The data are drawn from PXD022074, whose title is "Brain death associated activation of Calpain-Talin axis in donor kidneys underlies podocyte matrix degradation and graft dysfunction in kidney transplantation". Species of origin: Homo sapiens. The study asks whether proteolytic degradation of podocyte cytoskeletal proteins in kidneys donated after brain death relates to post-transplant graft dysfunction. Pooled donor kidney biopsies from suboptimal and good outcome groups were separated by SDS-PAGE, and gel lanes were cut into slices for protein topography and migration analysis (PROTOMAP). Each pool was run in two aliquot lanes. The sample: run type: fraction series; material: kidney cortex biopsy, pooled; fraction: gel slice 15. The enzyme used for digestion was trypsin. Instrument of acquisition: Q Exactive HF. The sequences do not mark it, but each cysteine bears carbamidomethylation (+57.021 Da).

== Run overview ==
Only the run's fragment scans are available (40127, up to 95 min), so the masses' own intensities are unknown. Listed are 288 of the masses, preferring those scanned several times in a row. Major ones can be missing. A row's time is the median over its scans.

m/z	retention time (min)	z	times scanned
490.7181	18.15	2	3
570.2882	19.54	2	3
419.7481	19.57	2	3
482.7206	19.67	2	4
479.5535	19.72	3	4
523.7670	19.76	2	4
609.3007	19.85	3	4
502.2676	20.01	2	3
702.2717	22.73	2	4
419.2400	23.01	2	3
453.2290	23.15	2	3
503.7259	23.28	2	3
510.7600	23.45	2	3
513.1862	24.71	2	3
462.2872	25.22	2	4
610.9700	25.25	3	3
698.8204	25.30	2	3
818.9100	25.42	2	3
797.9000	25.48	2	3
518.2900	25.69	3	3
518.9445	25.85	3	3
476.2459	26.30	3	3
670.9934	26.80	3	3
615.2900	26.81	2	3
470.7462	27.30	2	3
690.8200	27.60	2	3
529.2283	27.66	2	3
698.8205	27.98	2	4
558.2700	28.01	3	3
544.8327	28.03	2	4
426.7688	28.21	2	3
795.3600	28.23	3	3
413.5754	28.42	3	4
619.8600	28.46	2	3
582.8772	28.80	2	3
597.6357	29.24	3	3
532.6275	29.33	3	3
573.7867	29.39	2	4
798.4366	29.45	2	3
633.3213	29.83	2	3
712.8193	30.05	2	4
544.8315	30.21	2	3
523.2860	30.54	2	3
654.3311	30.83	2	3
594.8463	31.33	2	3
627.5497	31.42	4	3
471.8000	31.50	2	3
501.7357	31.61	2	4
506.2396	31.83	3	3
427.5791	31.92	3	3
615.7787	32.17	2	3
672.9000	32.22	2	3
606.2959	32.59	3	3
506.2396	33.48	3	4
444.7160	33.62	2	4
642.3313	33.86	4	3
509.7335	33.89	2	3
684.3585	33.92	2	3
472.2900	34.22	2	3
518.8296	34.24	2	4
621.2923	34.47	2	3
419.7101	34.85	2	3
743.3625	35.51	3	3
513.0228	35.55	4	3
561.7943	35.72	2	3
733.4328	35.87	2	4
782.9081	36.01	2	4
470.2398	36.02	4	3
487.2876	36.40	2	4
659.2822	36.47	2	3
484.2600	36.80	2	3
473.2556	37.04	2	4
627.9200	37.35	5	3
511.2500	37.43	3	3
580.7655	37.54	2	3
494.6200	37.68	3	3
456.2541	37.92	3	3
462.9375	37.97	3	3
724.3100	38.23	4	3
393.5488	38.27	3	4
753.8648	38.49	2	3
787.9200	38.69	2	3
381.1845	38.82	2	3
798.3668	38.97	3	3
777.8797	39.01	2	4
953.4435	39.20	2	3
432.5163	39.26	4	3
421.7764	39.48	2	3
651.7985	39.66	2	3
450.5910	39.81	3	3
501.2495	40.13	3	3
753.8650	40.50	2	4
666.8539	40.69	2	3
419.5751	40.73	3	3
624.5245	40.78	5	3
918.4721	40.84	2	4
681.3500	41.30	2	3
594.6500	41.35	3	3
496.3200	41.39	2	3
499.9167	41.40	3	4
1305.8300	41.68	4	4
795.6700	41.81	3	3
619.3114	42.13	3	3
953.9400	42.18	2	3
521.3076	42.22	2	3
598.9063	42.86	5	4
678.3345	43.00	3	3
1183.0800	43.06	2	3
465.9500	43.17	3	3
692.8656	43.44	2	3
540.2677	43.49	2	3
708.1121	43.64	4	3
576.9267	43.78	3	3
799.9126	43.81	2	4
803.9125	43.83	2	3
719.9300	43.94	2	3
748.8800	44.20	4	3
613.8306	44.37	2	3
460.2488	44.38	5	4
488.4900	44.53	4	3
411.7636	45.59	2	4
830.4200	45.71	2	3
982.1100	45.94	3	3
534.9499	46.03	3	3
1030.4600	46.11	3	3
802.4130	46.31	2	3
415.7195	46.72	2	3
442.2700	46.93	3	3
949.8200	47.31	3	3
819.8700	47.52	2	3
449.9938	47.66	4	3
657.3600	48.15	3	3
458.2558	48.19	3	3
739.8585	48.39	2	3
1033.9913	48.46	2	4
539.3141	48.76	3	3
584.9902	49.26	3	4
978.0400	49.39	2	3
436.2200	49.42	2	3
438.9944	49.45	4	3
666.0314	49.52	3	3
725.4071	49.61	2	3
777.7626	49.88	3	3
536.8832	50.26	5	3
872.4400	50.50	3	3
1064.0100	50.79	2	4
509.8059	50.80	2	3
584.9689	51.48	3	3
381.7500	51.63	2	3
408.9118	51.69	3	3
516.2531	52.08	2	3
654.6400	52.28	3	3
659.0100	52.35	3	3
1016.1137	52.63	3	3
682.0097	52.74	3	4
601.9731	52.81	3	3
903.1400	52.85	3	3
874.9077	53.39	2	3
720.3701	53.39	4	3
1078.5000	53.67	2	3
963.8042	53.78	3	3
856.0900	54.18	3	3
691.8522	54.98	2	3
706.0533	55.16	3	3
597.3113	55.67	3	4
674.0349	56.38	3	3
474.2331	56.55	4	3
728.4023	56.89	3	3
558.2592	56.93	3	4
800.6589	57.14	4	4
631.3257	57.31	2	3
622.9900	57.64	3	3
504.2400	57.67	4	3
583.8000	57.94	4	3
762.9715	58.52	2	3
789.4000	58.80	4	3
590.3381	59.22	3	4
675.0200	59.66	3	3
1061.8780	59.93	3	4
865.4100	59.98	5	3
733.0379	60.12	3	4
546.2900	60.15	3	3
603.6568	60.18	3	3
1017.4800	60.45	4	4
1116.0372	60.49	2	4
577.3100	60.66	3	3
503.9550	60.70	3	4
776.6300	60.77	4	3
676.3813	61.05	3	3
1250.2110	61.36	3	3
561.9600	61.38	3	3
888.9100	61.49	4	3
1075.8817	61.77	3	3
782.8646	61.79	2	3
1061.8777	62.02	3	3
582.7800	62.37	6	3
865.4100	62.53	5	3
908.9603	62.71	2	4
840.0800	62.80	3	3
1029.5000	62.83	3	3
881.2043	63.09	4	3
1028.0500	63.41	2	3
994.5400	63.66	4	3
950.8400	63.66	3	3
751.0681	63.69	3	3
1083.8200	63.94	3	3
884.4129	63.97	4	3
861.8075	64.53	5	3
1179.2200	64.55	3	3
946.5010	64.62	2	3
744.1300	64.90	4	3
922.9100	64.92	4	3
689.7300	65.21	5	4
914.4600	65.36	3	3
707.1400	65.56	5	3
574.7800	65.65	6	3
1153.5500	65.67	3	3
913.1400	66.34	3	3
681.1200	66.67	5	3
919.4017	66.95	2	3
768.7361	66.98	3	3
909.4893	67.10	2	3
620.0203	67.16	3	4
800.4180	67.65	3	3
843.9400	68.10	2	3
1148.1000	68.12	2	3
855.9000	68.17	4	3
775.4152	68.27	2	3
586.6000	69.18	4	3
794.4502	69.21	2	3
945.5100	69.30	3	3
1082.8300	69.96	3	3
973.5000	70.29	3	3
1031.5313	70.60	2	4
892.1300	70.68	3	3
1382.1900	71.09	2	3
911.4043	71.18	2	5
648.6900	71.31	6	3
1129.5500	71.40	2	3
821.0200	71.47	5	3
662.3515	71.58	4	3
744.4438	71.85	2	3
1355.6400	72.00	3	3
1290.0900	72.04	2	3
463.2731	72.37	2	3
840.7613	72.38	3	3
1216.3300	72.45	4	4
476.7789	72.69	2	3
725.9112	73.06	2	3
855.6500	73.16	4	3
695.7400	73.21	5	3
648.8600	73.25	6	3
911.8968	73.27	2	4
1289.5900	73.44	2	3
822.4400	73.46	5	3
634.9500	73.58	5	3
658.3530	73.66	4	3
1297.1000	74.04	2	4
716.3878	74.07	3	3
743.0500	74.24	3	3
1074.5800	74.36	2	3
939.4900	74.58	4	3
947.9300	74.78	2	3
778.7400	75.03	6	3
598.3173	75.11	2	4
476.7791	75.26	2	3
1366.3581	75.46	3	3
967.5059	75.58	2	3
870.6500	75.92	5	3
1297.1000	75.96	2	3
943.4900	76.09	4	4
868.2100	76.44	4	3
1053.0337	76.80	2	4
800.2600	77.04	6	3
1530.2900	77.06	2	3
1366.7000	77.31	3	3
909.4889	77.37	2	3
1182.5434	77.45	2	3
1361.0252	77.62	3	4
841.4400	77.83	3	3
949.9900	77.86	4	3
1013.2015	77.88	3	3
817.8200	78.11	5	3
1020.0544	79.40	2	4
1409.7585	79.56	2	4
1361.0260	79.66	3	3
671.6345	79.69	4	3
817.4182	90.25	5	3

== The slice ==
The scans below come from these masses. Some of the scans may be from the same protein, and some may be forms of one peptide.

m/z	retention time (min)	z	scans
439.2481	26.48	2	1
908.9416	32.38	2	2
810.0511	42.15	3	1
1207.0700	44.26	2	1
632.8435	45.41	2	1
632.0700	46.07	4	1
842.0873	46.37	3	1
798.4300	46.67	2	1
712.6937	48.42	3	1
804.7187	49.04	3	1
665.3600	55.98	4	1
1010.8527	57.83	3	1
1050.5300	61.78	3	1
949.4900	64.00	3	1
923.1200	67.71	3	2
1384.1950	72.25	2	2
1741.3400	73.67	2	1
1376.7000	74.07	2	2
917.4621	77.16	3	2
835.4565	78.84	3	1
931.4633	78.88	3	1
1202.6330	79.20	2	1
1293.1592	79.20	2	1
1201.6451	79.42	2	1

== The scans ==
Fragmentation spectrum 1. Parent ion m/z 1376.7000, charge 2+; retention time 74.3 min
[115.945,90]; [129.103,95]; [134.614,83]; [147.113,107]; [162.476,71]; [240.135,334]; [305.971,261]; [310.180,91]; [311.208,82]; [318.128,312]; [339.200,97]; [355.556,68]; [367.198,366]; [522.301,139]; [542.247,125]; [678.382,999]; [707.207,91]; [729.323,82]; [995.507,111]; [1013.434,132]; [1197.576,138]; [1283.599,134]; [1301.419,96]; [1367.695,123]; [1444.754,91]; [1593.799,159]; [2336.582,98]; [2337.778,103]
Call: MWISSAEHAGLFLVMANVDPTIGYK at M+2
Assignment confidence: fairly confident, 85%
Protein: Short/branched chain specific acyl-CoA dehydrogenase, mitochondrial (ACADSB, P45954)
Assigned peaks:
  129.103 y1-18
  147.113 y1
  310.180 y2
  318.128 b2
  367.198 y3
  678.382 y6

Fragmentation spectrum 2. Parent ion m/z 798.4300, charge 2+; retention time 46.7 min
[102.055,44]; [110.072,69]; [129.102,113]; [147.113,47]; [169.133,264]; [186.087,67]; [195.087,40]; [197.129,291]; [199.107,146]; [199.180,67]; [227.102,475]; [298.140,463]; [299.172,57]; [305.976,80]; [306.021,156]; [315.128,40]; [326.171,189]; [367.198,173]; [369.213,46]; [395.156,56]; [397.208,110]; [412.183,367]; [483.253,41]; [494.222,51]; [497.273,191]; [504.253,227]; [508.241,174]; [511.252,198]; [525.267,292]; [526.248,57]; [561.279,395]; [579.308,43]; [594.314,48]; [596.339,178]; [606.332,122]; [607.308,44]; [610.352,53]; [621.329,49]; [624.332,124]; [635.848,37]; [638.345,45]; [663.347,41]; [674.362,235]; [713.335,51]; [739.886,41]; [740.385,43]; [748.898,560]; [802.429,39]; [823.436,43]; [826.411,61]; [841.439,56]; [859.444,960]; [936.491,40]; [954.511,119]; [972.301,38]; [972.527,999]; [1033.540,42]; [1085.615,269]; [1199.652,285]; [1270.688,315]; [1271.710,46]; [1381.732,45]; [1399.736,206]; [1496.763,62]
Call: VPEANILGQIGHGYK
Assignment confidence: confident, 99%
Protein: Short/branched chain specific acyl-CoA dehydrogenase, mitochondrial (ACADSB, P45954)
Assigned peaks:
  102.055 E immonium
  110.072 H immonium
  129.102 y1-18
  147.113 y1
  169.133 a2
  186.087 internal AN
  195.087 internal GH
  197.129 b2
  199.107 internal PE-28
  227.102 internal PE
  298.140 internal PEA
  299.172 internal ANI
  315.128 internal EAN
  326.171 b3
  367.198 y3
  369.213 a4
  397.208 b4
  412.183 internal PEAN
  483.253 a5
  494.222 b5-17
  504.253 y4
  511.252 b5
  525.267 internal PEANI
  561.279 y5
  596.339 a6
  607.308 b6-17
  624.332 b6
  635.848 y12^2
  674.362 y6
  739.886 y14-18^2
  740.385 y14-17^2
  748.898 y14^2
  802.429 y7
  859.444 y8
  972.527 y9
  1085.615 y10
  1199.652 y11
  1270.688 y12
  1381.732 y13-18
  1399.736 y13

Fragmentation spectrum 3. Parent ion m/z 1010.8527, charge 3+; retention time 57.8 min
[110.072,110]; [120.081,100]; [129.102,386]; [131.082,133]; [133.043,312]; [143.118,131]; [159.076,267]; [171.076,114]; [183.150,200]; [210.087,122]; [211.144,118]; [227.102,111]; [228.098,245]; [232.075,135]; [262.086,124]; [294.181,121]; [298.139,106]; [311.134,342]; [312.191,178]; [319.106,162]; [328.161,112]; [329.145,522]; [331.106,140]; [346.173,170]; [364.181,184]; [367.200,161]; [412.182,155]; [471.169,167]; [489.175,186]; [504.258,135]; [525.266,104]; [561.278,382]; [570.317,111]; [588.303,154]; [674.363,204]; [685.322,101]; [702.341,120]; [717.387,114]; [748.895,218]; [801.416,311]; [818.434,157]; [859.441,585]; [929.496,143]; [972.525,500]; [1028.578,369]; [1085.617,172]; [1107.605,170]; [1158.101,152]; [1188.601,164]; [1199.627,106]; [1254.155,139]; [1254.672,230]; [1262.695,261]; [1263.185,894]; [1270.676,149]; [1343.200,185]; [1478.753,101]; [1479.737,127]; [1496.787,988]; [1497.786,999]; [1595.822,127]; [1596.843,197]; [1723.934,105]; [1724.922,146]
Against scan 2, this peptide measures about 1434.69 Da heavier. Recurring here: that scan's y4, y5, y6, y8, y9, y10, y12 and y14^2.
Call: ASSTCPLTFENVKVPEANILGQIGHGYK
Assignment confidence: fairly confident, 90%
Protein: Short/branched chain specific acyl-CoA dehydrogenase, mitochondrial (ACADSB, P45954)
Assigned peaks:
  110.072 H immonium
  120.081 F immonium
  129.102 y1-18
  131.082 a2
  133.043 C(cam) immonium
  159.076 b2
  183.150 internal PL-28
  211.144 internal PL
  227.102 internal PE
  228.098 b3-18
  262.086 internal TC
  294.181 internal PLT-18
  298.139 internal PEA
  312.191 internal PLT
  329.145 b4-18
  367.200 y3
  412.182 internal PEAN
  489.175 b5-18
  504.258 y4
  525.266 internal PEANI
  561.278 y5
  588.303 internal PLTFE
  674.363 y6
  748.895 y14^2
  859.441 y8
  972.525 y9
  1085.617 y10
  1254.155 y23-17^2
  1262.695 y23^2
  1270.676 y12
  1478.753 y14-18
  1496.787 y14
  1497.786 y14 M+1
  1723.934 y16
  1724.922 y16 M+1

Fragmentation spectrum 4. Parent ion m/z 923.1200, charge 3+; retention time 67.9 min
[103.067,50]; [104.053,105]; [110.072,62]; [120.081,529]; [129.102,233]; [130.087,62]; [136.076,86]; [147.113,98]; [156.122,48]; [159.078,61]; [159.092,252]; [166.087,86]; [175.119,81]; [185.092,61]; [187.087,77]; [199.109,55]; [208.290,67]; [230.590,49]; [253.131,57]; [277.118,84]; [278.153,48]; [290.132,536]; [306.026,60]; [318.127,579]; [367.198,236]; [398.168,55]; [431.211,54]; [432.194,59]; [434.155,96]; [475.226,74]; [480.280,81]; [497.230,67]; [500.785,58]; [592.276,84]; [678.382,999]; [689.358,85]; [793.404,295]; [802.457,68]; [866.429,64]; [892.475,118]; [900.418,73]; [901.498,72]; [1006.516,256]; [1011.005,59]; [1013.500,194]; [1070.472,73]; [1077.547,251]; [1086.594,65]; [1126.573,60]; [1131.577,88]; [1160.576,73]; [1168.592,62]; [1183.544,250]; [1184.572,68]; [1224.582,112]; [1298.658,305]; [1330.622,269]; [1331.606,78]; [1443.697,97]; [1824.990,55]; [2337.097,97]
Call: MWISSAEHAGLFLVM[+15.9949]ANVDPTIGYK at M+1
Assignment confidence: confident, 99%
Protein: Short/branched chain specific acyl-CoA dehydrogenase, mitochondrial (ACADSB, P45954)
Assigned peaks:
  104.053 M immonium
  110.072 H immonium
  120.081 F immonium
  129.102 y1-18
  130.087 y1-17
  136.076 Y immonium
  147.113 y1
  159.092 W immonium
  199.109 internal PT
  290.132 a2
  318.127 b2
  367.198 y3
  431.211 b3
  480.280 y4
  592.276 b11^2
  678.382 y6
  793.404 y7
  892.475 y8
  1006.516 y9
  1070.472 b10
  1077.547 y10
  1168.592 y22^2
  1183.544 b11
  1224.582 y11
  1330.622 b12
  1443.697 b13

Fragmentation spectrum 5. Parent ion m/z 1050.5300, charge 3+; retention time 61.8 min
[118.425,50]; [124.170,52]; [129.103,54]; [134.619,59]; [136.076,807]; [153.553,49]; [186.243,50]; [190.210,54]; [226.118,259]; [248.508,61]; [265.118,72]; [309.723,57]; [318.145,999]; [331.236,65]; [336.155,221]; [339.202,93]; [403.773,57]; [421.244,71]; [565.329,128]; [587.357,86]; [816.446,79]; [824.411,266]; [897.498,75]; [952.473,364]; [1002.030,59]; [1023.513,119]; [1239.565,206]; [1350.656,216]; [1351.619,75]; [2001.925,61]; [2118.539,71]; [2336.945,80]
Call: ATYLPQLTTEKVGSFCLSEAGAGSDSFALK at M+1
Assignment confidence: fairly confident, 90%
Protein: Short/branched chain specific acyl-CoA dehydrogenase, mitochondrial (ACADSB, P45954)
Assigned peaks:
  129.103 y1-18
  136.076 Y immonium
  226.118 internal PQ
  265.118 internal TY
  318.145 b3-18
  331.236 y3
  336.155 b3
  339.202 internal LPQ
  565.329 y5
  824.411 y8
  952.473 y10
  1023.513 y11
  1239.565 y13
  1350.656 y26^2

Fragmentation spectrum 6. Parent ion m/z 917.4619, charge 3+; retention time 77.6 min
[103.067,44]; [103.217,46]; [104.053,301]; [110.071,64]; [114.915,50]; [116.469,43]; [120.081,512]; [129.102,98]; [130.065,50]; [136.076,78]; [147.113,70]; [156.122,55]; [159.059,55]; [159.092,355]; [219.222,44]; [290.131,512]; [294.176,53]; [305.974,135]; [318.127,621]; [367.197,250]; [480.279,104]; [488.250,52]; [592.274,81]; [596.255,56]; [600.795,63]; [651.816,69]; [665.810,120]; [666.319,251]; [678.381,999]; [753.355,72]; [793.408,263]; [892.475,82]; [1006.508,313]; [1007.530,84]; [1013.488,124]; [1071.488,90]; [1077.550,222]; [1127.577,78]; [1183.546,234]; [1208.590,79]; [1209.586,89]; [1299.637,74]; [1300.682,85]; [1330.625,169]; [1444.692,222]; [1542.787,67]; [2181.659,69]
Call: MWISSAEHAGLFLVMANVDPTIGYK
Assignment confidence: confident, 99%
Protein: Short/branched chain specific acyl-CoA dehydrogenase, mitochondrial (ACADSB, P45954)
Assigned peaks:
  104.053 M immonium
  110.071 H immonium
  120.081 F immonium
  129.102 y1-18
  136.076 Y immonium
  147.113 y1
  159.092 W immonium
  290.131 a2
  318.127 b2
  367.197 y3
  480.279 y4
  592.274 b11^2
  665.810 b12^2
  678.381 y6
  793.408 y7
  892.475 y8
  1006.508 y9
  1077.550 y10
  1183.546 b11
  1208.590 y11
  1209.586 y11 M+1
  1330.625 b12
  1542.787 b14

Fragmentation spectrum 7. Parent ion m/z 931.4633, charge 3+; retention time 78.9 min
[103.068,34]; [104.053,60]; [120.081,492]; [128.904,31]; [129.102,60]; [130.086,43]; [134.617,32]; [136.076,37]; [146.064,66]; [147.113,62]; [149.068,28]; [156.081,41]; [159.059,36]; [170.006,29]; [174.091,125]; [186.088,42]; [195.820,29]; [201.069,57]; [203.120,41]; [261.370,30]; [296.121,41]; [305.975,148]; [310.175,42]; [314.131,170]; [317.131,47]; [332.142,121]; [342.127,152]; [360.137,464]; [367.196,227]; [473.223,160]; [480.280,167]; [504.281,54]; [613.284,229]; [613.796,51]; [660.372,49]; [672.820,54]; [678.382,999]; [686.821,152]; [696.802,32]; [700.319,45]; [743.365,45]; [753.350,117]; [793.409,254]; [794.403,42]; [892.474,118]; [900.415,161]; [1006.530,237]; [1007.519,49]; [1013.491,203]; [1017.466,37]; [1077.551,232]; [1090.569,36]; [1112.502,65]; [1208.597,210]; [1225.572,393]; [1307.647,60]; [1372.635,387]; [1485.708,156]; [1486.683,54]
Relative to scan 6, this peptide measures about 42.00 Da heavier. Shared peaks include that scan's y3, y4, y6, y7, y8, y9, y10 and y11. Shifted by that mass, divided by the ion's charge: that scan's b2 to 360.137, b11 to 1225.572, b11^2 to 613.284, b12 to 1372.635, b12^2 to 686.821.
Call: [+42.0106]-MWISSAEHAGLFLVMANVDPTIGYK
Assignment confidence: fairly confident, 85%
Protein: Short/branched chain specific acyl-CoA dehydrogenase, mitochondrial (ACADSB, P45954)
Assigned peaks:
  104.053 M immonium
  120.081 F immonium
  129.102 y1-18
  130.086 y1-17
  136.076 Y immonium
  146.064 a1
  147.113 y1
  186.088 internal AN
  310.175 y2
  332.142 a2
  342.127 b2-18
  360.137 b2
  367.196 y3
  473.223 b3
  480.280 y4
  613.284 b11^2
  660.372 y6-18
  678.382 y6
  686.821 b12^2
  700.319 b6-18
  743.365 b13^2
  793.409 y7
  892.474 y8
  1006.530 y9
  1077.551 y10
  1112.502 b10
  1208.597 y11
  1225.572 b11
  1307.647 y12
  1372.635 b12
  1485.708 b13

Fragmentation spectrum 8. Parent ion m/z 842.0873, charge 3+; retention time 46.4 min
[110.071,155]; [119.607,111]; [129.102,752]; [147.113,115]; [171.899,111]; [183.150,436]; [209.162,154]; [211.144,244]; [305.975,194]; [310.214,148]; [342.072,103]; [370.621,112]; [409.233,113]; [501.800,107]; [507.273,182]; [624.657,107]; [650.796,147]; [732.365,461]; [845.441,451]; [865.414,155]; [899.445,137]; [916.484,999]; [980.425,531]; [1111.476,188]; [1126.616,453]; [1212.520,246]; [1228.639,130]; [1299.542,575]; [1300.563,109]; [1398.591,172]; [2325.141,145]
Call: KFAQEQIAPLVSTMDENSKMEK
Assignment confidence: confident, 99%
Protein: Short/branched chain specific acyl-CoA dehydrogenase, mitochondrial (ACADSB, P45954)
Assigned peaks:
  129.102 y1-18
  147.113 y1
  183.150 internal PL-28
  211.144 internal PL
  310.214 internal PLV
  507.273 b9^2
  732.365 b6
  845.441 b7
  865.414 y7
  899.445 b8-17
  916.484 b8
  980.425 y8
  1111.476 y9
  1126.616 b10
  1212.520 y10
  1299.542 y11

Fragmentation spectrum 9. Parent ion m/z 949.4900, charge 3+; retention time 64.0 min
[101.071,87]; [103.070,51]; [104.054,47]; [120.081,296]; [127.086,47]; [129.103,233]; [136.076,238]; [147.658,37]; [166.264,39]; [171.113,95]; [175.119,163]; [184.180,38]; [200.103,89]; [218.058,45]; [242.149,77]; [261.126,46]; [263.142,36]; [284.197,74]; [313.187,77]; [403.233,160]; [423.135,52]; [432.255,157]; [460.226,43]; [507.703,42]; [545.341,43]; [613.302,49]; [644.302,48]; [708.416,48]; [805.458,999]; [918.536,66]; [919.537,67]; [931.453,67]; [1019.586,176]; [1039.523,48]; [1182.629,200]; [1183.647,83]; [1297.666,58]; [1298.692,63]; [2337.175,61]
Call: IGIAAQM[+15.9949]LGLAQGCFDYTIPYIKER at M+2
Assignment confidence: fairly confident, 95%
Protein: Short/branched chain specific acyl-CoA dehydrogenase, mitochondrial (ACADSB, P45954)
Assigned peaks:
  101.071 Q immonium
  104.054 M immonium
  120.081 F immonium
  136.076 Y immonium
  171.113 b2
  175.119 y1
  200.103 internal AQ
  218.058 internal GC
  242.149 internal GIA
  261.126 internal M[+15.9949]L
  284.197 b3
  313.187 internal LAQ
  403.233 y6^2
  423.135 internal CFD
  432.255 y3
  460.226 internal AQM[+15.9949]L
  545.341 y4
  805.458 y6
  918.536 y7
  919.537 y7 M+1
  1019.586 y8
  1183.647 b12
  1297.666 y10

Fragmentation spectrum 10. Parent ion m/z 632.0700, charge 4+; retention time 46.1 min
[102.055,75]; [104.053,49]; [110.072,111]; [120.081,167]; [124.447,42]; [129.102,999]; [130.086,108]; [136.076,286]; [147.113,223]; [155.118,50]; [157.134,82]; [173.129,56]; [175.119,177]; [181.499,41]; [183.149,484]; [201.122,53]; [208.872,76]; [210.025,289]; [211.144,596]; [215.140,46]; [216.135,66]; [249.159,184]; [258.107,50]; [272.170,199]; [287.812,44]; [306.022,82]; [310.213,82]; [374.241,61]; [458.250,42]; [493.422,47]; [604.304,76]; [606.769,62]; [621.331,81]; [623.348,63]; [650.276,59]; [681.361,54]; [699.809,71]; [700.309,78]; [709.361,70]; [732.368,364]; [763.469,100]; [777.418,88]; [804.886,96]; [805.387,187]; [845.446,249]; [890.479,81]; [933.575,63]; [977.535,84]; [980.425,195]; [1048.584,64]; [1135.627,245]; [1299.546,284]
Call: KFAQEQIAPLVSTMDENSKMEK at M+1
Assignment confidence: fairly confident, 90%
Protein: Short/branched chain specific acyl-CoA dehydrogenase, mitochondrial (ACADSB, P45954)
Assigned peaks:
  102.055 E immonium
  104.053 M immonium
  120.081 F immonium
  129.102 y1-18
  130.086 y1-17
  147.113 y1
  310.213 internal PLV
  604.304 b5
  606.769 y10^2
  650.276 y11^2
  699.809 y12^2
  700.309 y12^2 M+1
  732.368 b6
  804.886 y14^2
  805.387 y14^2 M+1
  845.446 b7
  980.425 y8
  1299.546 y11

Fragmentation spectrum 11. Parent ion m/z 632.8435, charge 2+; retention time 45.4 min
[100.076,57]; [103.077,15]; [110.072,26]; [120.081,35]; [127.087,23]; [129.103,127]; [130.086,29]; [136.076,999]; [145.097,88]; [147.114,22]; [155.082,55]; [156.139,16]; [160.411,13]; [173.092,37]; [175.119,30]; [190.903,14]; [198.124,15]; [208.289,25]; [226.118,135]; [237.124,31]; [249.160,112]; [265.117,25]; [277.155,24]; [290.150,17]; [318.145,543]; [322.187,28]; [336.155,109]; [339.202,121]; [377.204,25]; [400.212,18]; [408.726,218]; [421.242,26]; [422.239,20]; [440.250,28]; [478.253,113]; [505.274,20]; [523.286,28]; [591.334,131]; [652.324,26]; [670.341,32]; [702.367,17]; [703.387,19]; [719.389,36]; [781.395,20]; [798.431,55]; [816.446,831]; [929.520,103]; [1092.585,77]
Call: ATYLPQLTTEK
Assignment confidence: confident, 99%
Protein: Short/branched chain specific acyl-CoA dehydrogenase, mitochondrial (ACADSB, P45954)
Assigned peaks:
  129.103 y1-18
  130.086 y1-17
  136.076 Y immonium
  145.097 a2
  147.114 y1
  155.082 b2-18
  173.092 b2
  198.124 internal PQ-28
  226.118 internal PQ
  237.124 internal TY-28
  249.160 internal YL-28
  265.117 internal TY
  277.155 internal YL
  318.145 b3-18
  336.155 b3
  339.202 internal LPQ
  377.204 y3
  400.212 y7-17^2
  408.726 y7^2
  440.250 internal PQLT
  478.253 y4
  591.334 y5
  670.341 internal PQLTTE
  702.367 y6-17
  719.389 y6
  798.431 y7-18
  816.446 y7
  929.520 y8
  1092.585 y9

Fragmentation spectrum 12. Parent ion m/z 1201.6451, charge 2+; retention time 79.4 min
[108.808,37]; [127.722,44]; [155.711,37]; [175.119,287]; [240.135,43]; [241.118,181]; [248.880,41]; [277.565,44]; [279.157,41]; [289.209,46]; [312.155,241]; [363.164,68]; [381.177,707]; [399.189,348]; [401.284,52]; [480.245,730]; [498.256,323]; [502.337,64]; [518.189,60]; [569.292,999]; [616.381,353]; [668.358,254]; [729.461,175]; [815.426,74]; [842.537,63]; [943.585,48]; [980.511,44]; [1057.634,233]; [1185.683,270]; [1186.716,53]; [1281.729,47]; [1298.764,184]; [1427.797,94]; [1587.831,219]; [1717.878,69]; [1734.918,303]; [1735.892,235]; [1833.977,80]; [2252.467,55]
Call: [+26.0157]-VDASVAVFCEIQNTLINTLIR
Assignment confidence: fairly confident, 90%
Protein: Short/branched chain specific acyl-CoA dehydrogenase, mitochondrial (ACADSB, P45954)
Assigned peaks:
  175.119 y1
  241.118 b2
  312.155 b3
  381.177 b4-18
  399.189 b4
  401.284 y3
  480.245 b5-18
  498.256 b5
  502.337 y4
  569.292 b6
  616.381 y5
  668.358 b7
  729.461 y6
  815.426 b8
  842.537 y7
  943.585 y8
  1057.634 y9
  1185.683 y10
  1281.729 y11-17
  1298.764 y11
  1427.797 y12
  1587.831 y13
  1717.878 y14-17
  1734.918 y14
  1833.977 y15

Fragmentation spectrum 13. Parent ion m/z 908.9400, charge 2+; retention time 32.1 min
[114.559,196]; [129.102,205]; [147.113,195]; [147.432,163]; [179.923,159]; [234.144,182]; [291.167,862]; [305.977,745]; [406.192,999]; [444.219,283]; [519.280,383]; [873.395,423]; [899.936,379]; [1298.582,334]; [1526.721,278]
Call: TRADKEGDYYVLN[+0.9840]GSK
Assignment confidence: fairly confident, 90%
Protein: Short/branched chain specific acyl-CoA dehydrogenase, mitochondrial (ACADSB, P45954)
Assigned peaks:
  129.102 y1-18
  147.113 y1
  234.144 y2
  291.167 y3
  406.192 y4
  444.219 b4
  519.280 y5
  873.395 b8
  899.936 prec-18^2
  1298.582 b11
  1526.721 b13

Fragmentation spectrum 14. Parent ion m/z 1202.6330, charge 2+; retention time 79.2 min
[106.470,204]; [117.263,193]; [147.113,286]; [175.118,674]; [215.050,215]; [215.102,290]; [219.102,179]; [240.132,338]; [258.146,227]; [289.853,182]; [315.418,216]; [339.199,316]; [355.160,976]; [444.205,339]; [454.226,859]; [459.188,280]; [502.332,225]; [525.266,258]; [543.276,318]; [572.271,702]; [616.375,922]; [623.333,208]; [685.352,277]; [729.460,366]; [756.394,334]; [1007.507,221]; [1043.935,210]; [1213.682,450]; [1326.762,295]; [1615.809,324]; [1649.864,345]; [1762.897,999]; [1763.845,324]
Call: VDASVAVFCEIQNT[+27.9949]LINTLIR
Assignment confidence: doubtful, 35%
Protein: Short/branched chain specific acyl-CoA dehydrogenase, mitochondrial (ACADSB, P45954), if the peptide is right
Assigned peaks:
  175.118 y1
  215.102 b2
  258.146 a3
  355.160 b4-18
  454.226 b5-18
  502.332 y4
  525.266 b6-18
  543.276 b6
  616.375 y5
  729.460 y6
  1213.682 y10
  1326.762 y11
  1762.897 y14

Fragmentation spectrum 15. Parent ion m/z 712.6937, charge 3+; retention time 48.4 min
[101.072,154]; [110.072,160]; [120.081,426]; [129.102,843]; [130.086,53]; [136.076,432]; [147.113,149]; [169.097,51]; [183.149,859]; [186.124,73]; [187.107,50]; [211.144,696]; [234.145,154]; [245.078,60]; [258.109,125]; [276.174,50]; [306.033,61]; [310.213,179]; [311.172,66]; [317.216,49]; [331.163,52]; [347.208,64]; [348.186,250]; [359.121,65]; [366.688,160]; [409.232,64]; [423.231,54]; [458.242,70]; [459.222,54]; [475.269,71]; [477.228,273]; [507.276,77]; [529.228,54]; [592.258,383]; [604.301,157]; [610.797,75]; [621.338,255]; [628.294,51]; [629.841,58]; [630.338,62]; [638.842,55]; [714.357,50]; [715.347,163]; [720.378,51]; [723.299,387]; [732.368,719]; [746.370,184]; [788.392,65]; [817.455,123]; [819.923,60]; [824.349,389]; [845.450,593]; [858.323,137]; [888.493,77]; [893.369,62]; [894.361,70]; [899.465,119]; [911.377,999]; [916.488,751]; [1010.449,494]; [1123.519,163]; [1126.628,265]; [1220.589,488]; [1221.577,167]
Against scan 8, this peptide measures about 388.18 Da lighter. The peaks in common include scan 8's b6, b7, b8, b9^2, b10 and y1. Moved by the same mass: that scan's y7 to 477.228 (y4 here), y8 to 592.258 (y5 here), y9 to 723.299 (y6 here), y10 to 824.349 (y7 here), y11 to 911.377 (y8 here).
Call: KFAQEQIAPLVSTMDENSK
Assignment confidence: confident, 99%
Protein: Short/branched chain specific acyl-CoA dehydrogenase, mitochondrial (ACADSB, P45954)
Assigned peaks:
  101.072 Q immonium
  120.081 F immonium
  129.102 y1-18
  130.086 y1-17
  147.113 y1
  169.097 internal AP
  183.149 internal PL-28
  187.107 internal VS
  211.144 internal PL
  234.145 y2
  245.078 internal DE
  258.109 internal QE
  276.174 b2
  310.213 internal PLV
  331.163 y3-17
  347.208 b3
  348.186 y3
  359.121 internal DEN
  366.688 b6^2
  423.231 b7^2
  458.242 b4-17
  459.222 y4-18
  475.269 b4
  477.228 y4
  507.276 b9^2
  592.258 y5
  604.301 b5
  610.797 y11^2
  714.357 b6-18
  715.347 b6-17
  723.299 y6
  732.368 b6
  817.455 a7
  824.349 y7
  845.450 b7
  888.493 a8
  893.369 y8-18
  894.361 y8-17
  899.465 b8-17
  911.377 y8
  916.488 b8
  1010.449 y9
  1123.519 y10
  1126.628 b10
  1220.589 y11

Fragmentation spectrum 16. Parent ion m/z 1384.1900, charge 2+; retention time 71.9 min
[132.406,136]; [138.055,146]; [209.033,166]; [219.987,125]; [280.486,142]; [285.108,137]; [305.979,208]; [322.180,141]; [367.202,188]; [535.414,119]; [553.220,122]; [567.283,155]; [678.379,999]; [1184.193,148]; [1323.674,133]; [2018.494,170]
Call: MWISSAEHAGLFLVM[+15.9949]ANVDPTIGYK at M+1
Assignment confidence: tentative, 40%
Close rivals: M[+15.9949]WISSAEHAGLFLVMANVDPTIGYK at M+1 - doubtful, 20%
Protein: Short/branched chain specific acyl-CoA dehydrogenase, mitochondrial (ACADSB, P45954), if the peptide is right
Assigned peaks (top candidate):
  367.202 y3
  678.379 y6
  1323.674 y12

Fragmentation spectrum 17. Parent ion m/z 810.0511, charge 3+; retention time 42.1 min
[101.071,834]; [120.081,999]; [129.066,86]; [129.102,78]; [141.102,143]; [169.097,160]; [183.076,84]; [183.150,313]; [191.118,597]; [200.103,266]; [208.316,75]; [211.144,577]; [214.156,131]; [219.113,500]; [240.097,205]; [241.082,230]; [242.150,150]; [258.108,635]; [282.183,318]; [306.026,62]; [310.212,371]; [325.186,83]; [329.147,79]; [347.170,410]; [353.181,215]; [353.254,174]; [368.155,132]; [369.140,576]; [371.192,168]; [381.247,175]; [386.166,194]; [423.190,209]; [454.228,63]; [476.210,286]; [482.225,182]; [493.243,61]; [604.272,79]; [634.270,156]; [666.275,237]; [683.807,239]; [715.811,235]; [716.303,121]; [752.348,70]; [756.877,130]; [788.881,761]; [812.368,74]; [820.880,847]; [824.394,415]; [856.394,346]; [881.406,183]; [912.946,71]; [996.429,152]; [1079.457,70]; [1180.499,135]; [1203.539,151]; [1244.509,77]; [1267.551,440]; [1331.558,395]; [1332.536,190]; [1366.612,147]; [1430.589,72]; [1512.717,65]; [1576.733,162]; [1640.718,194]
Call: FAQEQIAPLVSTM[+15.9949]DENSKM[+15.9949]EK
Assignment confidence: confident, 99%
Protein: Short/branched chain specific acyl-CoA dehydrogenase, mitochondrial (ACADSB, P45954)
Assigned peaks:
  101.071 Q immonium
  120.081 F immonium
  129.102 y1-18
  191.118 a2
  219.113 b2
  282.183 internal IAP
  310.212 internal PLV
  329.147 internal AQE
  347.170 b3
  353.181 internal EQI-18
  368.155 internal QEQ-18
  371.192 internal EQI
  381.247 internal APLV
  386.166 internal QEQ
  423.190 y3
  476.210 b4
  604.272 b5
  666.275 y11^2
  683.807 y12-64^2
  715.811 y12^2
  752.348 y6
  788.881 y14-64^2
  812.368 y14-17^2
  820.880 y14^2
  824.394 y15-64^2
  856.394 y15^2
  881.406 y7
  912.946 y16^2
  996.429 y8
  1244.509 y10
  1267.551 y11-64
  1331.558 y11
  1366.612 y12-64
  1430.589 y12
  1640.718 y14

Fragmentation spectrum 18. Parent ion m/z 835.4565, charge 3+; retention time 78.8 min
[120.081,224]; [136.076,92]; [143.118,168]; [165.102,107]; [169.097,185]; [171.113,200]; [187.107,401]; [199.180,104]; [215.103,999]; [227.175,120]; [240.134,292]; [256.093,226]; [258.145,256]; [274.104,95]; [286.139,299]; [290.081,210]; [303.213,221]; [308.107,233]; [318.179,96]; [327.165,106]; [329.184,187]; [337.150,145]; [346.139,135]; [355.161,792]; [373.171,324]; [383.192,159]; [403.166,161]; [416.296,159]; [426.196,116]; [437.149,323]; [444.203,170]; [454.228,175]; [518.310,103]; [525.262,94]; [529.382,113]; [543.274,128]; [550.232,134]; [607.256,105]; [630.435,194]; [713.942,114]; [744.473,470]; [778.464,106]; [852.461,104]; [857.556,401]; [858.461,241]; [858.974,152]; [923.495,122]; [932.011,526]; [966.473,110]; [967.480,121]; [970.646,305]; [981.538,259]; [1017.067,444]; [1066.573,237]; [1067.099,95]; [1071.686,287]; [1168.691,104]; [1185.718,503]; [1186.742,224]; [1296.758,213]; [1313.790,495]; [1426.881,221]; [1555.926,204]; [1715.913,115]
Call: VDASVAVFCEIQNTLINTLIRK
Assignment confidence: confident, 99%
Protein: Short/branched chain specific acyl-CoA dehydrogenase, mitochondrial (ACADSB, P45954)
Assigned peaks:
  120.081 F immonium
  143.118 internal VA-28
  171.113 internal VA
  187.107 a2
  199.180 internal LI-28
  215.103 b2
  227.175 internal LI
  256.093 internal DAS-18
  258.145 a3
  274.104 internal DAS
  286.139 b3
  290.081 internal CE
  303.213 y2
  308.107 internal FC
  318.179 internal AVF
  329.184 internal NTL
  355.161 b4-18
  373.171 b4
  403.166 internal CEI
  416.296 y3
  437.149 internal FCE
  454.228 b5-18
  525.262 b6-18
  529.382 y4
  543.274 b6
  550.232 internal FCEI
  630.435 y5
  713.942 y12^2
  744.473 y6
  778.464 y13^2
  857.556 y7
  858.461 y14^2
  923.495 y15-17^2
  932.011 y15^2
  970.646 y8
  981.538 y16^2
  1017.067 y17^2
  1071.686 y9
  1168.691 y10-17
  1185.718 y10
  1296.758 y11-17
  1313.790 y11
  1426.881 y12
  1555.926 y13
  1715.913 y14

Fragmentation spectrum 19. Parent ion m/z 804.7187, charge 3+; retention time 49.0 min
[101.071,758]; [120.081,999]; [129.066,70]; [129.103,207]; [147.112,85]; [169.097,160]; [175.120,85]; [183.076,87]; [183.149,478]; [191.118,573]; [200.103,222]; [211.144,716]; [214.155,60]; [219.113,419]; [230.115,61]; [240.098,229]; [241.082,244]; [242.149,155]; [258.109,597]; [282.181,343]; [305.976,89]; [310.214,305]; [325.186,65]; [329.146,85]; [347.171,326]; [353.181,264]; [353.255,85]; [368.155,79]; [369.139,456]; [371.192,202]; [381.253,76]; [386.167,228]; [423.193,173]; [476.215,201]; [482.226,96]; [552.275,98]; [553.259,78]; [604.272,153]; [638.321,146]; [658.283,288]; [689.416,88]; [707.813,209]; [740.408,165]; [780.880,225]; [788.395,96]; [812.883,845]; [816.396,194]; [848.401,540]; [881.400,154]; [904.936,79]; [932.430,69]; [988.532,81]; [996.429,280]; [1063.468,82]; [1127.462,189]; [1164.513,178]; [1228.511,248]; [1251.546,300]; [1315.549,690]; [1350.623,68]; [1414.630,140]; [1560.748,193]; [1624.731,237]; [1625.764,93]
Compared with scan 17, this peptide measures about 16.00 Da lighter. Recurring here: that scan's b2, b3, b4, b5, y3, y7 and y8. Shifted by that mass, divided by the ion's charge: that scan's y10 to 1228.511, y11 to 1315.549, y11^2 to 658.283, y12^2 to 707.813, y14 to 1624.731.
Call: FAQEQIAPLVSTMDENSKM[+15.9949]EK
Assignment confidence: confident, 99%
Protein: Short/branched chain specific acyl-CoA dehydrogenase, mitochondrial (ACADSB, P45954)
Assigned peaks:
  101.071 Q immonium
  120.081 F immonium
  129.103 y1-18
  147.112 y1
  169.097 internal AP
  183.149 internal PL-28
  191.118 a2
  200.103 internal AQ
  211.144 internal PL
  214.155 internal QI-28
  219.113 b2
  230.115 internal QE-28
  240.098 internal QE-18
  242.149 internal QI
  258.109 internal QE
  282.181 internal IAP
  310.214 internal PLV
  329.146 internal AQE
  347.171 b3
  353.181 internal EQI-18
  368.155 internal QEQ-18
  371.192 internal EQI
  386.167 internal QEQ
  423.193 y3
  476.215 b4
  604.272 b5
  638.321 y5
  658.283 y11^2
  707.813 y12^2
  780.880 y14-64^2
  788.395 b7
  812.883 y14^2
  816.396 y15-64^2
  848.401 y15^2
  881.400 y7
  904.936 y16^2
  932.430 y8-64
  996.429 y8
  1063.468 y9-64
  1127.462 y9
  1164.513 y10-64
  1228.511 y10
  1251.546 y11-64
  1315.549 y11
  1350.623 y12-64
  1414.630 y12
  1560.748 y14-64
  1624.731 y14

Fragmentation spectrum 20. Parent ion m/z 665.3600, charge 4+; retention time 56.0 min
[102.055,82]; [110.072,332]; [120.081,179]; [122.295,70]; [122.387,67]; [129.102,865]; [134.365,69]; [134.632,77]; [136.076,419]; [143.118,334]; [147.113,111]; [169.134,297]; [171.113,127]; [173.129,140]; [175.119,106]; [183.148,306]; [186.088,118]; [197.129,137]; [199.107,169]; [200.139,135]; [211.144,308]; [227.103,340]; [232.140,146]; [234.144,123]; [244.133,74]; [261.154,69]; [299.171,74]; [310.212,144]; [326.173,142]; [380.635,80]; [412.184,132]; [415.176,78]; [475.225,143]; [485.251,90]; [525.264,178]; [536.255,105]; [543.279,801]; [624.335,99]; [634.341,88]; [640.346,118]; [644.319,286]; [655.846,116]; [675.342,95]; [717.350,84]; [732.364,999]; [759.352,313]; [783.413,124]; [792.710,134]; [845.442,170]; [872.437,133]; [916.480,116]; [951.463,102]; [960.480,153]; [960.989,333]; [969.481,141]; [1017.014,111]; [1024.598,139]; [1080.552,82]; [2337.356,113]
Call: VPEANILGQIGHGYKYAIGSLNEGR at M+2
Assignment confidence: fairly confident, 90%
Protein: Short/branched chain specific acyl-CoA dehydrogenase, mitochondrial (ACADSB, P45954)
Assigned peaks:
  102.055 E immonium
  110.072 H immonium
  136.076 Y immonium
  169.134 a2
  175.119 y1
  197.129 b2
  232.140 y2
  299.171 internal ANI
  326.173 b3
  412.184 internal PEAN
  475.225 y4
  525.264 internal PEANI
  624.335 b6
  675.342 y6
  732.364 y7
  845.442 y8
  916.480 y9
  960.480 y18^2
  960.989 y18^2 M+1
  1017.014 y19^2

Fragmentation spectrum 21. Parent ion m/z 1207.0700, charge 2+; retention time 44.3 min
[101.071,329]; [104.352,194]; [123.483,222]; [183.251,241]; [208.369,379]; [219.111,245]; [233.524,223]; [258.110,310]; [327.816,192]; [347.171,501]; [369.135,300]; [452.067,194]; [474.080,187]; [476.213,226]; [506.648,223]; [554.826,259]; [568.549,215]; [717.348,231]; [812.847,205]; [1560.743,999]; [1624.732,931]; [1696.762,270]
Call: FAQEQIAPLVSTM[+15.9949]DENSKMEK at M+1
Assignment confidence: tentative, 45%
Close rivals: FAQEQIAPLVSTMDENSKM[+15.9949]EK at M+1 - tentative, 40%
Protein: Short/branched chain specific acyl-CoA dehydrogenase, mitochondrial (ACADSB, P45954)
Assigned peaks (top candidate):
  101.071 Q immonium
  219.111 b2
  347.171 b3
  476.213 b4
  717.348 b6
  1560.743 y14-64
  1624.732 y14

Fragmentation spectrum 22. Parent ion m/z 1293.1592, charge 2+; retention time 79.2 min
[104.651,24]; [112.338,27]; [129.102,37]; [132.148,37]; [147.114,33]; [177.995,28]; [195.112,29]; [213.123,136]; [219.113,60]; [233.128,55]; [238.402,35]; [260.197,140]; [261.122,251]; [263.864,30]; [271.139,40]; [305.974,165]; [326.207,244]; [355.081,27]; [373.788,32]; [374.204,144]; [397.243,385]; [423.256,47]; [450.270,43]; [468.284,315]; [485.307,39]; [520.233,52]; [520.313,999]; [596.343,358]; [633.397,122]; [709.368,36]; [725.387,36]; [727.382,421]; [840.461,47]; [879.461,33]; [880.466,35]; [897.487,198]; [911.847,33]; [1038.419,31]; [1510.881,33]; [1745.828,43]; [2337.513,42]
Call: [+42.0106]-IGIAAQMLGLAQGCFDYTIPYIK
Assignment confidence: fairly confident, 90%
Protein: Short/branched chain specific acyl-CoA dehydrogenase, mitochondrial (ACADSB, P45954)
Assigned peaks:
  129.102 y1-18
  147.114 y1
  195.112 b2-18
  213.123 b2
  233.128 internal PY-28
  260.197 y2
  261.122 internal PY
  271.139 internal AAQ
  326.207 b3
  397.243 b4
  423.256 y3
  450.270 b5-18
  468.284 b5
  520.313 y4
  596.343 b6
  633.397 y5
  709.368 b7-18
  727.382 b7
  840.461 b8
  879.461 b9-18
  880.466 b9-17
  897.487 b9
  1745.828 y15

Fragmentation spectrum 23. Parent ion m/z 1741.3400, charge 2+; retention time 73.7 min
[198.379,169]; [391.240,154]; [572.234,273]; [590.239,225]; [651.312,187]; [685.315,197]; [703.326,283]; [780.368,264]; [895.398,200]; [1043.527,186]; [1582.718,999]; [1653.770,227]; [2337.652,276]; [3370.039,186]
Call: SSQSEALLNITNN[+0.9840]GIHFAPLQTFTDEEMMIK at M+1
Assignment confidence: tentative, 60%
Close rivals: SSQSEALLNITNNGIHFAPLQTFTDEEMMIK at M+2 - doubtful, 15%; SSQSEALLNITN[+0.9840]NGIHFAPLQTFTDEEMMIK at M+1 - doubtful, 10%
Protein: Short/branched chain specific acyl-CoA dehydrogenase, mitochondrial (ACADSB, P45954)
Assigned peaks (top candidate):
  391.240 y3
  572.234 b6-18
  590.239 b6
  651.312 y5
  685.315 b7-18
  703.326 b7
  780.368 y6
  895.398 y7
  1043.527 b10
  1582.718 y13
  1653.770 y14

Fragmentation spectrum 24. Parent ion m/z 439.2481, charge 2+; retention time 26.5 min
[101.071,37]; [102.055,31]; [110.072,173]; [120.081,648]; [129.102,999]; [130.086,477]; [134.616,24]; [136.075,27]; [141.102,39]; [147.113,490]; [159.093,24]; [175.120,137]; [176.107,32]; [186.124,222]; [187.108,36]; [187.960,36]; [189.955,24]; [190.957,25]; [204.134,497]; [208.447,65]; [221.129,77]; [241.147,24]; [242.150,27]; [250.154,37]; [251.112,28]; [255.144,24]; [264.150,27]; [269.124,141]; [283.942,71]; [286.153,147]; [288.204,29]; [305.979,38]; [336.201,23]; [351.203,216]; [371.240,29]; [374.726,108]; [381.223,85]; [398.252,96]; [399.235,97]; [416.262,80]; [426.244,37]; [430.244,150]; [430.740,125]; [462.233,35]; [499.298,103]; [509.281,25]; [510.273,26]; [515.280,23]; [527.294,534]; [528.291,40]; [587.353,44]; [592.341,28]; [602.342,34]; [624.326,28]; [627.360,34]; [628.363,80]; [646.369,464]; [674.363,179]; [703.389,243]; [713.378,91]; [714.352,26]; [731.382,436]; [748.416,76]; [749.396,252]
Call: ERIQFGK
Assignment confidence: confident, 99%
Protein: Short/branched chain specific acyl-CoA dehydrogenase, mitochondrial (ACADSB, P45954)
Assigned peaks:
  101.071 Q immonium
  102.055 a1
  120.081 F immonium
  129.102 y1-18
  130.086 y1-17
  147.113 y1
  186.124 y2-18
  187.108 y2-17
  204.134 y2
  242.150 internal IQ
  255.144 b4-18^2
  264.150 b4^2
  269.124 b2-17
  286.153 b2
  351.203 y3
  371.240 a3
  374.726 y6^2
  381.223 b3-18
  398.252 internal RIQ
  399.235 b3
  430.244 prec-18^2
  462.233 y4-17
  499.298 a4
  509.281 b4-18
  527.294 b4
  592.341 y5
  646.369 a5
  674.363 b5
  703.389 a6
  713.378 b6-18
  714.352 b6-17
  731.382 b6

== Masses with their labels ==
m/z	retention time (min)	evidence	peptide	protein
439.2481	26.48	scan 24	ERIQFGK	ACADSB
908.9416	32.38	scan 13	TRADKEGDYYVLN[+0.9840]GSK	ACADSB
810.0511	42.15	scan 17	FAQEQIAPLVSTM[+15.9949]DENSKM[+15.9949]EK	ACADSB
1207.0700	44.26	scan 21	FAQEQIAPLVSTM[+15.9949]DENSKMEK at M+1 (site uncertain)	ACADSB
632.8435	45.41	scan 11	ATYLPQLTTEK	ACADSB
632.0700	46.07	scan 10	KFAQEQIAPLVSTMDENSKMEK at M+1	ACADSB
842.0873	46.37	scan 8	KFAQEQIAPLVSTMDENSKMEK	ACADSB
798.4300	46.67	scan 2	VPEANILGQIGHGYK	ACADSB
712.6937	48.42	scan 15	KFAQEQIAPLVSTMDENSK	ACADSB
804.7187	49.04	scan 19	FAQEQIAPLVSTMDENSKM[+15.9949]EK	ACADSB
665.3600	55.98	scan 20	VPEANILGQIGHGYKYAIGSLNEGR at M+2	ACADSB
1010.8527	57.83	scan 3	ASSTCPLTFENVKVPEANILGQIGHGYK	ACADSB
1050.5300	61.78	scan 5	ATYLPQLTTEKVGSFCLSEAGAGSDSFALK at M+1	ACADSB
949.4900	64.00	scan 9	IGIAAQM[+15.9949]LGLAQGCFDYTIPYIKER at M+2	ACADSB
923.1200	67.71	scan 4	MWISSAEHAGLFLVM[+15.9949]ANVDPTIGYK at M+1	ACADSB
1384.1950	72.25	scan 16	MWISSAEHAGLFLVM[+15.9949]ANVDPTIGYK at M+1 (only a guess)	ACADSB, if the peptide is right
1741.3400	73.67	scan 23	SSQSEALLNITNN[+0.9840]GIHFAPLQTFTDEEMMIK at M+1 (uncertain)	ACADSB
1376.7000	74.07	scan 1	MWISSAEHAGLFLVMANVDPTIGYK at M+2	ACADSB
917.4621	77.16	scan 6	MWISSAEHAGLFLVMANVDPTIGYK	ACADSB
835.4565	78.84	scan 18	VDASVAVFCEIQNTLINTLIRK	ACADSB
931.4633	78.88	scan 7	[+42.0106]-MWISSAEHAGLFLVMANVDPTIGYK	ACADSB
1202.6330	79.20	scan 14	VDASVAVFCEIQNT[+27.9949]LINTLIR (only a guess)	ACADSB, if the peptide is right
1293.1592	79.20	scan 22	[+42.0106]-IGIAAQMLGLAQGCFDYTIPYIK	ACADSB
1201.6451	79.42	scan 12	[+26.0157]-VDASVAVFCEIQNTLINTLIR	ACADSB

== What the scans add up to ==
- Scans 1, 2, 3, 4, 5, 6, 7, 8, 9, 10, 11, 12, 13, 15, 17, 18, 19, 20, 21, 22, 23 and 24: 16 peptides of Short/branched chain specific acyl-CoA dehydrogenase, mitochondrial (ACADSB, P45954). These scans cover residues 35-65, 70-91, 131-152, 160-230 and 257-324 of its 432 residues. Scans 14 and 16 may belong here too.